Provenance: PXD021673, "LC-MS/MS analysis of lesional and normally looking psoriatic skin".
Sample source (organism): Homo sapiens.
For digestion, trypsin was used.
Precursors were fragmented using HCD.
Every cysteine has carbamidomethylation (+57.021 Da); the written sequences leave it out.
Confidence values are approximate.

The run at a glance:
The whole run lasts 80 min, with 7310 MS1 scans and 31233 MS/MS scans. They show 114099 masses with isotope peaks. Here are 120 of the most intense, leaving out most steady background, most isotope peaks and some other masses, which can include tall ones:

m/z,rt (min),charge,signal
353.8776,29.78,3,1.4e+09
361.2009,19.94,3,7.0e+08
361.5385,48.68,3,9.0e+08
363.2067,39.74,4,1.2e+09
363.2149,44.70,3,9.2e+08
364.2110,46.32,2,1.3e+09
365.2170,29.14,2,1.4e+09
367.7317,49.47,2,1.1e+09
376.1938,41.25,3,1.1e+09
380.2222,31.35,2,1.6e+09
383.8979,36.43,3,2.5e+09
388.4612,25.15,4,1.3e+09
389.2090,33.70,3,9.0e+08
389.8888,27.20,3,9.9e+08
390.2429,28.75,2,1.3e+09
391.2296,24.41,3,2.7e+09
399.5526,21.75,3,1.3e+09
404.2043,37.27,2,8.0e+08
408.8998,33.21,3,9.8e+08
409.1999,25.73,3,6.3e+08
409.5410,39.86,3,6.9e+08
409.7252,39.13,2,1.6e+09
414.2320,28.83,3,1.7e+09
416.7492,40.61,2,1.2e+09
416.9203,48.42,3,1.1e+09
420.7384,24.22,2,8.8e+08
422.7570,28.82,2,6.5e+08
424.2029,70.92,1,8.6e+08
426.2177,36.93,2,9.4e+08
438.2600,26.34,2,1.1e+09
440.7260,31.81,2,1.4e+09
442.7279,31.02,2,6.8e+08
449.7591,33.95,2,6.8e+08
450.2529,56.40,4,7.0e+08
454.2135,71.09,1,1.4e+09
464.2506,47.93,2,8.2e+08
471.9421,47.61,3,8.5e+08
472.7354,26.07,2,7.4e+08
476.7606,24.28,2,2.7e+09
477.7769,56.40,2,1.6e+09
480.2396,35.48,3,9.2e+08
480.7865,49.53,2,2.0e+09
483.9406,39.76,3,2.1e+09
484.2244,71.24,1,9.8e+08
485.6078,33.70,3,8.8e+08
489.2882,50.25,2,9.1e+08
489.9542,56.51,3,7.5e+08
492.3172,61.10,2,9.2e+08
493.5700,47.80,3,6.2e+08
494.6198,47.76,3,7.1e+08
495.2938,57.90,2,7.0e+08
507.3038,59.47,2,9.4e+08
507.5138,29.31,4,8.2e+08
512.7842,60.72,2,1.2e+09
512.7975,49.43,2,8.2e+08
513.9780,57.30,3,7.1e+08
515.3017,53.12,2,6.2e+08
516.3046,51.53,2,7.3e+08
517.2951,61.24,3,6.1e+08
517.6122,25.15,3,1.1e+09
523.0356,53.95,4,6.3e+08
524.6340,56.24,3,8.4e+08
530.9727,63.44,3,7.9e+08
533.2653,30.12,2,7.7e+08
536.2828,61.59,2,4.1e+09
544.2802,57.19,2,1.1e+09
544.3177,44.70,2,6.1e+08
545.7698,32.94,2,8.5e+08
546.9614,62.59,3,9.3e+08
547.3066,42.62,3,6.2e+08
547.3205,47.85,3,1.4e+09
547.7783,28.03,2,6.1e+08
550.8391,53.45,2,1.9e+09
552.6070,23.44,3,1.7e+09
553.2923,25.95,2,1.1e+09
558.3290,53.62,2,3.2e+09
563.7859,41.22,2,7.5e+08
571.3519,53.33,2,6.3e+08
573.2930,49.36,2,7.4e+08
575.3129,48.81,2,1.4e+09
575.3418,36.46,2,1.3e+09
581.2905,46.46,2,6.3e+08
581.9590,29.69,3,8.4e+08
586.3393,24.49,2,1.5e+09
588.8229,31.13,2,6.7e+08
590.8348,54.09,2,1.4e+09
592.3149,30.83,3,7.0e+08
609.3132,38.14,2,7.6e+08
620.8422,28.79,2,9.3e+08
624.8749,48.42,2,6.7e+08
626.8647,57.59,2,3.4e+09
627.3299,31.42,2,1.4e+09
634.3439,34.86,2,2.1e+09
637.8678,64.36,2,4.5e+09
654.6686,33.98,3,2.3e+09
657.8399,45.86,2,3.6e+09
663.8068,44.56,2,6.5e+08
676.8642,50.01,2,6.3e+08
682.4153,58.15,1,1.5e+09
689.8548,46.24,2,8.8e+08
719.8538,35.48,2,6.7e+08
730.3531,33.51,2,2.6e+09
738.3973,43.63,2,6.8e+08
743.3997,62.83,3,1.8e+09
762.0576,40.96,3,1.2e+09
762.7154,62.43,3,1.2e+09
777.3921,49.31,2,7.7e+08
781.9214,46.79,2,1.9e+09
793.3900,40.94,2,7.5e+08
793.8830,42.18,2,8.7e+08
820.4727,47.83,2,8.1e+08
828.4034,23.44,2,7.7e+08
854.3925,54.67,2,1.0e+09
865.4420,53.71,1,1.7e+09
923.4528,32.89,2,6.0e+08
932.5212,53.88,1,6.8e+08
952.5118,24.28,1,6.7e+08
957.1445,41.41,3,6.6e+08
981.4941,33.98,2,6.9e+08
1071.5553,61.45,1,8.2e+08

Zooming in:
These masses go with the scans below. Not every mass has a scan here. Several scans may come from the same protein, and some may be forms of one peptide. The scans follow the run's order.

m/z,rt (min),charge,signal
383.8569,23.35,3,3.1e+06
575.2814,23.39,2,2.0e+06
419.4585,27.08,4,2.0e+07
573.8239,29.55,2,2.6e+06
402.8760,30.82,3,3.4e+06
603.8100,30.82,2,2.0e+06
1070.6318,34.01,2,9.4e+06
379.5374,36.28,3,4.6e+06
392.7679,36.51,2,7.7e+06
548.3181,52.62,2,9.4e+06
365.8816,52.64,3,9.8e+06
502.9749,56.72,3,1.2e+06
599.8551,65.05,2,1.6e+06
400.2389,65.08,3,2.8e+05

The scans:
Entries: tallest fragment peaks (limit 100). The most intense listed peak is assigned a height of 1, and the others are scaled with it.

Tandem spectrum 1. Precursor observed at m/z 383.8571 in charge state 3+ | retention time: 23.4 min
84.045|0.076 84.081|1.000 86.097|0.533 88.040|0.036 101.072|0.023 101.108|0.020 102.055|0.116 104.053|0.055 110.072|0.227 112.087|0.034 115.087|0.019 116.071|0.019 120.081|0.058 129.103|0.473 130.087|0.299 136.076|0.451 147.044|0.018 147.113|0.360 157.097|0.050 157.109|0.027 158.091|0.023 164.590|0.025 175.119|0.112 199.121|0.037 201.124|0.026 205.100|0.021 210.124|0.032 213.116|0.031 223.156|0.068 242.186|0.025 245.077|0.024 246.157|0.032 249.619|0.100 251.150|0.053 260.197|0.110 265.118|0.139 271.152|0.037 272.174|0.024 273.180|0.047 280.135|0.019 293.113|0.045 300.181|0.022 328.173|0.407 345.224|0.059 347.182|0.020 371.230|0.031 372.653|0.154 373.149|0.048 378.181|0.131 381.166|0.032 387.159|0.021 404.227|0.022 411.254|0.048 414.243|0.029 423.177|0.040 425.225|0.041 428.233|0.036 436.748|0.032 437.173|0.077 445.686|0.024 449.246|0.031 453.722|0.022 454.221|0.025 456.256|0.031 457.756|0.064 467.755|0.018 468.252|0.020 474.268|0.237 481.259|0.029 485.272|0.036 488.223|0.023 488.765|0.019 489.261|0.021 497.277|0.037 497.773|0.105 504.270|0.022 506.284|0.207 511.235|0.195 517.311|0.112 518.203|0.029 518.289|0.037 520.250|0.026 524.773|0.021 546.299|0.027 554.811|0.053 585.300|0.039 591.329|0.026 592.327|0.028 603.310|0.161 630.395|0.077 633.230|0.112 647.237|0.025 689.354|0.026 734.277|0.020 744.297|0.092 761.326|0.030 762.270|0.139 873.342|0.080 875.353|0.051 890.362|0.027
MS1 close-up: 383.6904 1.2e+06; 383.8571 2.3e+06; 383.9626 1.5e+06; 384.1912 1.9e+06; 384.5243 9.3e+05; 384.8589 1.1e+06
Likeliest peptide: KDRDMDELK
Confidence: 99%
Fragment assignments: imm(E-H2O) = 84.045; imm(K-NH3) = 84.081; imm(L/I) = 86.097; imm(D) = 88.040; a(1) = 101.108; imm(E) = 102.055; imm(M) = 104.053; imm(R-NH3) = 112.087; y(1)-H2O = 129.103; y(1)-NH3 = 130.087; y(1) = 147.113; y(2)-H2O = 242.186; b(4)-NH3^2 = 249.619; y(2) = 260.197; y(3)-H2O = 371.230; b(6)-NH3^2 = 372.653; prec-NH3^3 = 378.181; b(6)^2 = 381.166; b(7)-NH3^2 = 437.173; b(7)^2 = 445.686; y(7)^2 = 453.722; y(7)^2+i = 454.221; y(4) = 504.270; y(8)^2 = 511.235; DRDM internal = 518.203; b(6)-NH3 = 744.297; b(6) = 761.326; b(7)-NH3 = 873.342; b(7) = 890.362

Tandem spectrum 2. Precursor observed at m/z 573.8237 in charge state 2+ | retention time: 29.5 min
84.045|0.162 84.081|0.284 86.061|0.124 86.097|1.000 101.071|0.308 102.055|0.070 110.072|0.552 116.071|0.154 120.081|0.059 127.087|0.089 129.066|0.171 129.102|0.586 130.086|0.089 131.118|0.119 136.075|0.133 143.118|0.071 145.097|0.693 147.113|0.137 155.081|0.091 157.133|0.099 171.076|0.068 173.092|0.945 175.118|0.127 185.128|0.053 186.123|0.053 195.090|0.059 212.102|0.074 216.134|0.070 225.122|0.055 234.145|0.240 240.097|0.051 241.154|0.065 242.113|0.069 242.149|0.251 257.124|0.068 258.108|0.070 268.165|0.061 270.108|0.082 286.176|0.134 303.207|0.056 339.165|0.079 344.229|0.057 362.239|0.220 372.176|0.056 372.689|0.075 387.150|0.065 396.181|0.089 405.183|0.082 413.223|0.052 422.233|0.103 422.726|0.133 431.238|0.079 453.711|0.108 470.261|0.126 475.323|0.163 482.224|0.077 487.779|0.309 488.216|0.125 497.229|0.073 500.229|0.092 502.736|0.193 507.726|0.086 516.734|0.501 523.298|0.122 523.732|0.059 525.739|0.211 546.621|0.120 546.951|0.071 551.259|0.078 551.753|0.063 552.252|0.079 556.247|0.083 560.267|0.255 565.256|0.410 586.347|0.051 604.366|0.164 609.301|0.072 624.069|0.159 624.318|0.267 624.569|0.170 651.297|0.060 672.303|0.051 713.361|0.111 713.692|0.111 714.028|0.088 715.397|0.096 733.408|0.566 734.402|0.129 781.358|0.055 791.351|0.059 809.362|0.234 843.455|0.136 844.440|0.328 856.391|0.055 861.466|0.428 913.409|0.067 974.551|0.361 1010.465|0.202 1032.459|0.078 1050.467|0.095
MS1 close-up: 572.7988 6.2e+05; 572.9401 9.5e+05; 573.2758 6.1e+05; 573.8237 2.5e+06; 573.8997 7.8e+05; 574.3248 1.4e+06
Likeliest peptide: TALQEEIKSK
Confidence: 99%
Fragment assignments: imm(E-H2O) = 84.045; imm(K-NH3) = 84.081; imm(L/I) = 86.097; imm(Q) = 101.071; imm(E) = 102.055; y(1)-H2O = 129.102; y(1)-NH3 = 130.086; a(2) = 145.097; y(1) = 147.113; b(2)-H2O = 155.081; AL-CO internal = 157.133; b(2) = 173.092; AL internal = 185.128; y(2)-H2O = 216.134; y(2) = 234.145; QE-H2O internal = 240.097; LQ internal = 242.149; QE internal = 258.108; b(3)-H2O = 268.165; b(3) = 286.176; y(3)-H2O = 344.229; y(3) = 362.239; EEI internal = 372.176; QEE internal = 387.150; y(7)-H2O^2 = 422.233; y(7)-NH3^2 = 422.726; y(7)^2 = 431.238; y(4) = 475.323; y(8)^2 = 487.779; y(9)^2 = 523.298; y(5) = 604.366; y(6)-H2O = 715.397; y(6) = 733.408; y(7)-H2O = 843.455; y(7)-NH3 = 844.440; y(7) = 861.466; y(8) = 974.551

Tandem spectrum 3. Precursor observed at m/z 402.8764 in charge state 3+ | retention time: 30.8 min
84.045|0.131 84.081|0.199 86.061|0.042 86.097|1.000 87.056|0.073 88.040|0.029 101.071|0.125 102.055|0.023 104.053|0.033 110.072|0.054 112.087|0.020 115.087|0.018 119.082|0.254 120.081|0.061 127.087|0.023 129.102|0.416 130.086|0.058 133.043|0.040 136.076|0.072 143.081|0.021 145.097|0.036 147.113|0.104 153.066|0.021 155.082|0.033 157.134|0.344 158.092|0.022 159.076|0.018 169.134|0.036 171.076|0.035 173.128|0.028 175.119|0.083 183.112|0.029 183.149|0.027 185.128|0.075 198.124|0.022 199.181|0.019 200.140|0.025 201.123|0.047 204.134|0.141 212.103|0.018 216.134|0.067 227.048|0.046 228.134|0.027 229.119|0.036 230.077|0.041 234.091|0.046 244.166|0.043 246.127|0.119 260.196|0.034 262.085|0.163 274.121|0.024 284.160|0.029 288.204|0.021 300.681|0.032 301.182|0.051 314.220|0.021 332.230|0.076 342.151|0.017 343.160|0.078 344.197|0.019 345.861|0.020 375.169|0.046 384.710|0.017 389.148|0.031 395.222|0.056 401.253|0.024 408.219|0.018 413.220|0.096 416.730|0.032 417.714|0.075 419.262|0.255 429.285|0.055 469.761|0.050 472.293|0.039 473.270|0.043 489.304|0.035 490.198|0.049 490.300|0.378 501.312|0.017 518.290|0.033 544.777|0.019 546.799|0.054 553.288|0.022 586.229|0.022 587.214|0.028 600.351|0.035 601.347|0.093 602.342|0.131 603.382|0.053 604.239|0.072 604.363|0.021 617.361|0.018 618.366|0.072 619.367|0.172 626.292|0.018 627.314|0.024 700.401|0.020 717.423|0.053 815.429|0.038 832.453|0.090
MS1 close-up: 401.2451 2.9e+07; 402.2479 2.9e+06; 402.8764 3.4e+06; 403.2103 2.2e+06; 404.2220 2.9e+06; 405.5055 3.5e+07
Likeliest peptide: TCLDNLASKGK
Confidence: 99%
Fragment assignments: imm(K-NH3) = 84.081; imm(L/I) = 86.097; imm(N) = 87.056; imm(D) = 88.040; y(1)-H2O = 129.102; y(1)-NH3 = 130.086; imm(C(cam)) = 133.043; y(1) = 147.113; y(2) = 204.134; a(2) = 234.091; b(2) = 262.085; y(3)-H2O = 314.220; y(3) = 332.230; LDN internal = 343.160; b(3) = 375.169; CLD internal = 389.148; y(4)-H2O = 401.253; y(8)-NH3^2 = 408.219; y(8)^2 = 416.730; y(4) = 419.262; y(5)-H2O = 472.293; y(9)^2 = 473.270; b(4) = 490.198; y(5) = 490.300; y(10)-NH3^2 = 544.777; y(10)^2 = 553.288; b(5)-H2O = 586.229; b(5)-NH3 = 587.214; y(6) = 603.382; b(5) = 604.239; y(7)-NH3 = 700.401; y(7) = 717.423; y(8)-NH3 = 815.429; y(8) = 832.453

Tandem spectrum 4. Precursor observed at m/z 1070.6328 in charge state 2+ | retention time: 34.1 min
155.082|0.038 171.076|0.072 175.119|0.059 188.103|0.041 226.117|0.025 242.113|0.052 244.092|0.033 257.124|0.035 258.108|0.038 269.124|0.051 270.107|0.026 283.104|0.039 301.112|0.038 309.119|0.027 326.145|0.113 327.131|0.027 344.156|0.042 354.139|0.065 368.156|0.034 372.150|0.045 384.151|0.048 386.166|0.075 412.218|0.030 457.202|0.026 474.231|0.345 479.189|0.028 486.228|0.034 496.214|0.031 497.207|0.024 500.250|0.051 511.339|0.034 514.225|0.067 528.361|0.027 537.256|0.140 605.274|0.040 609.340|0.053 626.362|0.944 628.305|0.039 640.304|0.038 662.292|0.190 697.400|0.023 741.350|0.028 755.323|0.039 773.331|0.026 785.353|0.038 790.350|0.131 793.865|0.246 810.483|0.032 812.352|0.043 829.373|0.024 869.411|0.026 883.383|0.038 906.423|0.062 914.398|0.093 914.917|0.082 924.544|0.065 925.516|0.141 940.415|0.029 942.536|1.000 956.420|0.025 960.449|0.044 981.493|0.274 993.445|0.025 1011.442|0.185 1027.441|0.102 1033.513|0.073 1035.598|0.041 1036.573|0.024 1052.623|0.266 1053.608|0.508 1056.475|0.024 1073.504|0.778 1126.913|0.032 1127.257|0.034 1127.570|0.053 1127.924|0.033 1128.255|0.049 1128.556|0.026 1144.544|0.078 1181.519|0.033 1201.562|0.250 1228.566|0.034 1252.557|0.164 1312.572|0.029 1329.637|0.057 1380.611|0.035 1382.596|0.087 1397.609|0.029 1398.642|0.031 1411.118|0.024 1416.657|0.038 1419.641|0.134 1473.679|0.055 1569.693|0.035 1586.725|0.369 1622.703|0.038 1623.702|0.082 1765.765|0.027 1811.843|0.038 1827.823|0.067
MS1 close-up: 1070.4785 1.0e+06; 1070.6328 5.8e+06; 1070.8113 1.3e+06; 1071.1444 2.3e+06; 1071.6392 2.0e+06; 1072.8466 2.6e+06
Likeliest peptide: no reliable match

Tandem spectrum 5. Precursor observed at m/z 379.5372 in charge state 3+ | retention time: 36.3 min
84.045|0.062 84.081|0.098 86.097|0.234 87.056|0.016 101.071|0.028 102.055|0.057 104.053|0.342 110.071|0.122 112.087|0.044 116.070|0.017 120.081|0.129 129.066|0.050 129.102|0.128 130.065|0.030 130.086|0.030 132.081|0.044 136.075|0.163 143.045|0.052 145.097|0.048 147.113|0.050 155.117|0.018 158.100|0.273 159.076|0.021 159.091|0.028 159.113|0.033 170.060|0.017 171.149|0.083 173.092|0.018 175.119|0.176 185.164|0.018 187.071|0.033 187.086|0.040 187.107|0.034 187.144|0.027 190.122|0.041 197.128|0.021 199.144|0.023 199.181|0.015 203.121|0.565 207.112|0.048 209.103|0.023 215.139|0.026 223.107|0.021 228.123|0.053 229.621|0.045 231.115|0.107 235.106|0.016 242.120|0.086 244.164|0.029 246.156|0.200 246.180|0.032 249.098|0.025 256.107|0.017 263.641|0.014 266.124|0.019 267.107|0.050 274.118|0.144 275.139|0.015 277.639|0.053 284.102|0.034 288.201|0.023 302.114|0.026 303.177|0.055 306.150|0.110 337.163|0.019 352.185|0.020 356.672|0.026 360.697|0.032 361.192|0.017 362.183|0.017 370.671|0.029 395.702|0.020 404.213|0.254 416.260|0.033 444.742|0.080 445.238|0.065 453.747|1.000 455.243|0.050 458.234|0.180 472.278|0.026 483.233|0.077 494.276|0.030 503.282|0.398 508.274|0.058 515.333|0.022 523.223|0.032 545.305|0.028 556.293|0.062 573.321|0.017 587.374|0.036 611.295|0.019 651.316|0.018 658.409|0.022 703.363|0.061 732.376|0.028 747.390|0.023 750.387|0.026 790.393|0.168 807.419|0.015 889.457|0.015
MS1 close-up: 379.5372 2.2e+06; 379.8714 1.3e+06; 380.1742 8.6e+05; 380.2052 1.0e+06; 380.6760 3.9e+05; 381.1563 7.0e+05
Likeliest peptide: MVVSFNRGAR
Confidence: 99%
Fragment assignments: imm(N) = 87.056; GA-CO internal = 101.071; imm(M) = 104.053; imm(R-NH3) = 112.087; imm(F) = 120.081; GA internal = 129.066; VS-CO internal = 159.113; VV-CO internal = 171.149; y(1) = 175.119; VS internal = 187.107; VV internal = 199.144; a(2) = 203.121; SF-CO internal = 207.112; b(2) = 231.115; SF internal = 235.106; y(2) = 246.156; y(3) = 303.177; y(6)-NH3^2 = 352.185; y(6)^2 = 360.697; y(7)-NH3^2 = 395.702; y(7)^2 = 404.213; y(8)-H2O^2 = 444.742; y(8)-NH3^2 = 445.238; y(8)^2 = 453.747; y(9)-H2O^2 = 494.276; y(9)^2 = 503.282; y(5)-NH3 = 556.293; y(5) = 573.321; y(6)-NH3 = 703.363; y(7)-NH3 = 790.393; y(7) = 807.419; y(8)-NH3 = 889.457

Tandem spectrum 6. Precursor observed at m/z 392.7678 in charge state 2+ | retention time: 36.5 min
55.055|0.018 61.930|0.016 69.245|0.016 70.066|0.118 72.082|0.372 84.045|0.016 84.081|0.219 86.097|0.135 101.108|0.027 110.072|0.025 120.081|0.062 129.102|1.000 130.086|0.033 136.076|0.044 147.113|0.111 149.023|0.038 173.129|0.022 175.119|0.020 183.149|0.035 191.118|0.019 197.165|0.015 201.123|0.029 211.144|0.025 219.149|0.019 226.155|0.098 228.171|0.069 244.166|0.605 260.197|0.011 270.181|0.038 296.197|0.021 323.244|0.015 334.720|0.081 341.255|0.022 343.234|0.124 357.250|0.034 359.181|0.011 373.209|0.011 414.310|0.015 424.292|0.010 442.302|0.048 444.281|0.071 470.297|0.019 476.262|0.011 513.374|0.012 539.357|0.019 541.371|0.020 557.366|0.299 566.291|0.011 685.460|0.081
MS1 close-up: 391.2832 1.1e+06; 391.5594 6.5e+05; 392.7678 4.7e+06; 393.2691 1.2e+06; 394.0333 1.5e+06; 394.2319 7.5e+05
Likeliest peptide: VKLSIPK
Confidence: 99%
Fragment assignments: imm(P) = 70.066; imm(V) = 72.082; imm(K-NH3) = 84.081; imm(L/I) = 86.097; imm(K) = 101.108; y(1)-H2O = 129.102; y(1)-NH3 = 130.086; y(1) = 147.113; LS-CO internal = 173.129; LS internal = 201.123; b(2)-NH3 = 211.144; y(2)-H2O = 226.155; b(2) = 228.171; y(2) = 244.166; y(5)-H2O^2 = 270.181; b(3)-H2O = 323.244; y(6)-NH3^2 = 334.720; b(3) = 341.255; y(6)^2 = 343.234; y(3) = 357.250; KLSI internal = 442.302; y(4) = 444.281; a(5) = 513.374; y(5)-H2O = 539.357; b(5) = 541.371; y(5) = 557.366; y(6) = 685.460

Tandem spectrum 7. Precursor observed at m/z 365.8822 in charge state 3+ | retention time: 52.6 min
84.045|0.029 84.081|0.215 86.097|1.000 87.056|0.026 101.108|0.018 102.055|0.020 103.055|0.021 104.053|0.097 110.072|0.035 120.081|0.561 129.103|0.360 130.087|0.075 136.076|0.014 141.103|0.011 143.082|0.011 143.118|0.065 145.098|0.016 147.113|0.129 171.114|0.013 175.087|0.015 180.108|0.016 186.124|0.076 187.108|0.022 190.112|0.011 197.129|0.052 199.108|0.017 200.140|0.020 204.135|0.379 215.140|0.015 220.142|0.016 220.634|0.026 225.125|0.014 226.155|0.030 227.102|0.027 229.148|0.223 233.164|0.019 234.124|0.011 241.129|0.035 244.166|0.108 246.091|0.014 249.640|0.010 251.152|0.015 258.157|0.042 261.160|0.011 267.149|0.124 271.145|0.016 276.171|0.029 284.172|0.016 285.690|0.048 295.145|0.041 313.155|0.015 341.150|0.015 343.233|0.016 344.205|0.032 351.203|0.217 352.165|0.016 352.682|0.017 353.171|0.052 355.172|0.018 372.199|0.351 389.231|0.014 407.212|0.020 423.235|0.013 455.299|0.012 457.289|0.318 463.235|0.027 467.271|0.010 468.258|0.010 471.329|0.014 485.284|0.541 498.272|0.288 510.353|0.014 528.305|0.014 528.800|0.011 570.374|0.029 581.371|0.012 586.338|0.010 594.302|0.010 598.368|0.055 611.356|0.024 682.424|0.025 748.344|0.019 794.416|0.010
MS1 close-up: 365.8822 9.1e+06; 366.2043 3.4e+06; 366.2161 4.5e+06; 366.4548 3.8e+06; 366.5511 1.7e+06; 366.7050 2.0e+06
Likeliest peptide: TRNIIFFGK
Confidence: 99%
Fragment assignments: imm(K-NH3) = 84.081; imm(L/I) = 86.097; imm(N) = 87.056; imm(K) = 101.108; imm(F) = 120.081; y(1)-H2O = 129.103; y(1)-NH3 = 130.087; y(1) = 147.113; y(2)-H2O = 186.124; y(2)-NH3 = 187.108; y(2) = 204.135; IF-CO internal = 233.164; b(2)-NH3 = 241.129; y(4)^2 = 249.640; b(2) = 258.157; IF internal = 261.160; FF-CO internal = 267.149; FF internal = 295.145; a(3) = 344.205; y(3) = 351.203; FFG internal = 352.165; b(3)-NH3 = 355.172; b(3) = 372.199; a(4) = 457.289; b(4)-H2O = 467.271; b(4)-NH3 = 468.258; b(4) = 485.284; y(4) = 498.272; a(5) = 570.374; b(5) = 598.368; y(5) = 611.356

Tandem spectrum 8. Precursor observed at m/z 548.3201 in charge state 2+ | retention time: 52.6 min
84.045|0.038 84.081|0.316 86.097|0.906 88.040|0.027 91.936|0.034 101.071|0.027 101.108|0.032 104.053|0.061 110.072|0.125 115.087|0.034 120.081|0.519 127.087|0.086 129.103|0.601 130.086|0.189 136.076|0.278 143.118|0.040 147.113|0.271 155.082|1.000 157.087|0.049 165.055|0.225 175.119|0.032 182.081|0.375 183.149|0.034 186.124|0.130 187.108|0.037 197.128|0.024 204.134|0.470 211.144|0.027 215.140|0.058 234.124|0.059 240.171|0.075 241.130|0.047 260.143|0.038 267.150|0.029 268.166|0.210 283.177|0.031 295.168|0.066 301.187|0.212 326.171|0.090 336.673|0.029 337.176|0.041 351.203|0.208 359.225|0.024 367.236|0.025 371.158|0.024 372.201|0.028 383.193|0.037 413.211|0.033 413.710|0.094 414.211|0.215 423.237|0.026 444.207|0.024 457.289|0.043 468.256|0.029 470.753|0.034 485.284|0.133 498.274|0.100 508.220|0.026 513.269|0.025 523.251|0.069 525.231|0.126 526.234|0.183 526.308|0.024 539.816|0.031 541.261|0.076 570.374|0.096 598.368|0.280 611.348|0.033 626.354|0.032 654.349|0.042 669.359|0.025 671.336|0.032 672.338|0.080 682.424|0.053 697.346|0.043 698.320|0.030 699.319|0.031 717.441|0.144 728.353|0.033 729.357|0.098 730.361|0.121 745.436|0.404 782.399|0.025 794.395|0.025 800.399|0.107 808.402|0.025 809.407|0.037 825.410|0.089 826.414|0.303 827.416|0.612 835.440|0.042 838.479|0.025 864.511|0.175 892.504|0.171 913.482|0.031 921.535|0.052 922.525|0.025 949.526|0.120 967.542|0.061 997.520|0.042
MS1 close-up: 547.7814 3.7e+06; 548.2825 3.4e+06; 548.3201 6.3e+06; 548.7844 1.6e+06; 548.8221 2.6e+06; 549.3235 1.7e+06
The same neutral mass as scan 7, in a different charge state and at about the same time. Shared peaks include that scan's b(3), b(4), b(5), y(1), y(2), y(3) and y(4).
Likeliest peptide: TRNIIFFGK
Confidence: 99%
Fragment assignments: imm(K-NH3) = 84.081; imm(L/I) = 86.097; imm(K) = 101.108; imm(F) = 120.081; y(1)-H2O = 129.103; y(1)-NH3 = 130.086; y(1) = 147.113; y(2)-H2O = 186.124; y(2)-NH3 = 187.108; y(2) = 204.134; b(2)-NH3 = 241.130; y(3) = 351.203; b(3) = 372.201; a(4) = 457.289; b(4)-NH3 = 468.256; b(4) = 485.284; y(4) = 498.274; a(5) = 570.374; b(5) = 598.368; a(6) = 717.441; b(6) = 745.436; y(7) = 838.479; a(7) = 864.511; b(7) = 892.504; a(8) = 921.535; b(8) = 949.526

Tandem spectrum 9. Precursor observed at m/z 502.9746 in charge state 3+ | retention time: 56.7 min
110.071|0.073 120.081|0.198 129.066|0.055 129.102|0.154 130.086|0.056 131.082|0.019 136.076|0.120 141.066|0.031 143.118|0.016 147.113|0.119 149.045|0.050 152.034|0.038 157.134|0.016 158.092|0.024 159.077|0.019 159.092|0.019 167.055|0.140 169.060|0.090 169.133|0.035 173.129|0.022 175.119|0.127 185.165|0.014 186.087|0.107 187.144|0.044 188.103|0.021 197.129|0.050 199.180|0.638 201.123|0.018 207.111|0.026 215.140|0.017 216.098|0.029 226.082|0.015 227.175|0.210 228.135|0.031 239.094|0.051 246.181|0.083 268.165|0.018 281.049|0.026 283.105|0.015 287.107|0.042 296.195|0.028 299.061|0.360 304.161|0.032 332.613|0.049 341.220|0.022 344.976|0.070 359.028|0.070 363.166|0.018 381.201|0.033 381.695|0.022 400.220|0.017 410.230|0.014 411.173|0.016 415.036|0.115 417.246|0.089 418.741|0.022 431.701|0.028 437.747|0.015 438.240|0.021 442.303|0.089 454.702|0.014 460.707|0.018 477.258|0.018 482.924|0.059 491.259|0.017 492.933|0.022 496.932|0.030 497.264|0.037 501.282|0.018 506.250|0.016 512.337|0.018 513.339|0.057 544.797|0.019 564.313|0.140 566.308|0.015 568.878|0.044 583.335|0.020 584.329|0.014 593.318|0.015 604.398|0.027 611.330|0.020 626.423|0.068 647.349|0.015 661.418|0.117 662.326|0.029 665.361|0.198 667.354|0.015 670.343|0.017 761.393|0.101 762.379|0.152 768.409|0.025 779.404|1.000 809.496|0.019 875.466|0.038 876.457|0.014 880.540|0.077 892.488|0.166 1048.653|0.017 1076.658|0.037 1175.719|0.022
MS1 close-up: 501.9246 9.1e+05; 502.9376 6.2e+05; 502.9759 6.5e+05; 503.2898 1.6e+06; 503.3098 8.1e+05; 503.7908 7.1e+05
Likeliest peptide: GQNALRQILAPVVK
Confidence: 90%
Fragment assignments: y(1)-H2O = 129.102; y(1)-NH3 = 130.086; y(1) = 147.113; a(2) = 158.092; b(2)-NH3 = 169.060; y(3)^2 = 173.129; b(2) = 186.087; y(2) = 246.181; b(3)-NH3 = 283.105; y(4) = 442.303; y(9)^2 = 512.337; y(5) = 513.339; y(10)^2 = 568.878; y(11)^2 = 604.398; y(6) = 626.423; y(12)^2 = 661.418; b(7) = 768.409
Probable second peptide in the scan: LLNTFLER/2 at m/z 503.29, with y(1) = 175.119; b(2) = 227.175; y(2) = 304.161; b(3) = 341.220; y(3) = 417.246; y(4) = 564.313; y(5) = 665.361; y(6) = 779.404; y(7) = 892.488

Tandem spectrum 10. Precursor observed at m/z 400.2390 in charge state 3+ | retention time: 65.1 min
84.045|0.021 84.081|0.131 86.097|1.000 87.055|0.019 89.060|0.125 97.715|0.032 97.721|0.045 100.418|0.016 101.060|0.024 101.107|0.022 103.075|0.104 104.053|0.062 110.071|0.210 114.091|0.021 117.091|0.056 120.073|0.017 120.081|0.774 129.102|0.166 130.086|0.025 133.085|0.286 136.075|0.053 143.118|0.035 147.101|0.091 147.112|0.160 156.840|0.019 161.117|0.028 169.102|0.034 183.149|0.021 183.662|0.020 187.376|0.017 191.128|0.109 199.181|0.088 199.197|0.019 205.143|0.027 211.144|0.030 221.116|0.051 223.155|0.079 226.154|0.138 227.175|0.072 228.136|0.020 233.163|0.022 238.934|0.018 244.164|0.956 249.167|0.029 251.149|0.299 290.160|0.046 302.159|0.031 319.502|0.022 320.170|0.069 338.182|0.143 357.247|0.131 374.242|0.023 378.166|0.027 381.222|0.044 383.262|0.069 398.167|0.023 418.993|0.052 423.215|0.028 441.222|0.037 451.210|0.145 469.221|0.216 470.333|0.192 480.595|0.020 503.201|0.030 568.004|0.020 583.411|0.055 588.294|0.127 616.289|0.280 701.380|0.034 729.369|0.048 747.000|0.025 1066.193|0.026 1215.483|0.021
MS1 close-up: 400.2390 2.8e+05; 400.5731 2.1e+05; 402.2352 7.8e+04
Likeliest peptide: HLSMFILLPK
Confidence: 99%
Fragment assignments: imm(K-NH3) = 84.081; imm(L/I) = 86.097; imm(K) = 101.107; imm(M) = 104.053; imm(H) = 110.071; imm(F) = 120.081; y(1)-H2O = 129.102; y(1)-NH3 = 130.086; y(1) = 147.112; LP-CO internal = 183.149; IL-CO internal = 199.181; LP internal = 211.144; a(2) = 223.155; y(2)-H2O = 226.154; IL internal = 227.175; y(2) = 244.164; b(2) = 251.149; b(3)-H2O = 320.170; b(3) = 338.182; y(3) = 357.247; FIL internal = 374.242; b(4)-H2O = 451.210; b(4) = 469.221; y(4) = 470.333; y(5) = 583.411; a(5) = 588.294; b(5) = 616.289; a(6) = 701.380; b(6) = 729.369

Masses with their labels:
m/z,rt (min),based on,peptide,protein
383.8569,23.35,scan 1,KDRDMDELK,ATP1A1
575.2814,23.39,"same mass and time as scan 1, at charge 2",KDRDMDELK,ATP1A1
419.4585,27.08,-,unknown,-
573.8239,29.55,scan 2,TALQEEIKSK,IQGAP1 (or a close relative)
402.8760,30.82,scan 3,TCLDNLASKGK,IQGAP1
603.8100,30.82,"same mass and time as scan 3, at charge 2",TCLDNLASKGK,IQGAP1
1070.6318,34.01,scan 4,unknown,-
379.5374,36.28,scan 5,MVVSFNRGAR,IQGAP1 (or a close relative)
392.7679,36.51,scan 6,VKLSIPK,SERPINB5
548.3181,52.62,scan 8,TRNIIFFGK,SERPINB5
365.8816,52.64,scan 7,TRNIIFFGK,SERPINB5
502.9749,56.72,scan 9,GQNALRQILAPVVK,IQGAP1
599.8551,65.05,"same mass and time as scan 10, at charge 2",HLSMFILLPK,SERPINB5
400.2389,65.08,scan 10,HLSMFILLPK,SERPINB5

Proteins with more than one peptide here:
- Scans 2, 3, 5 and 9: 4 peptides of Ras GTPase-activating-like protein IQGAP1 (IQGAP1, P46940). These scans cover residues 1028-1037, 1054-1077 and 1533-1543 of its 1657 residues. 2 of the peptides could also come from a close relative.
- Scans 6, 7, 8 and 10: 3 peptides of Serpin B5 (SERPINB5, P36952). These scans cover residues 225-234, 269-275 and 363-371 of its 375 residues.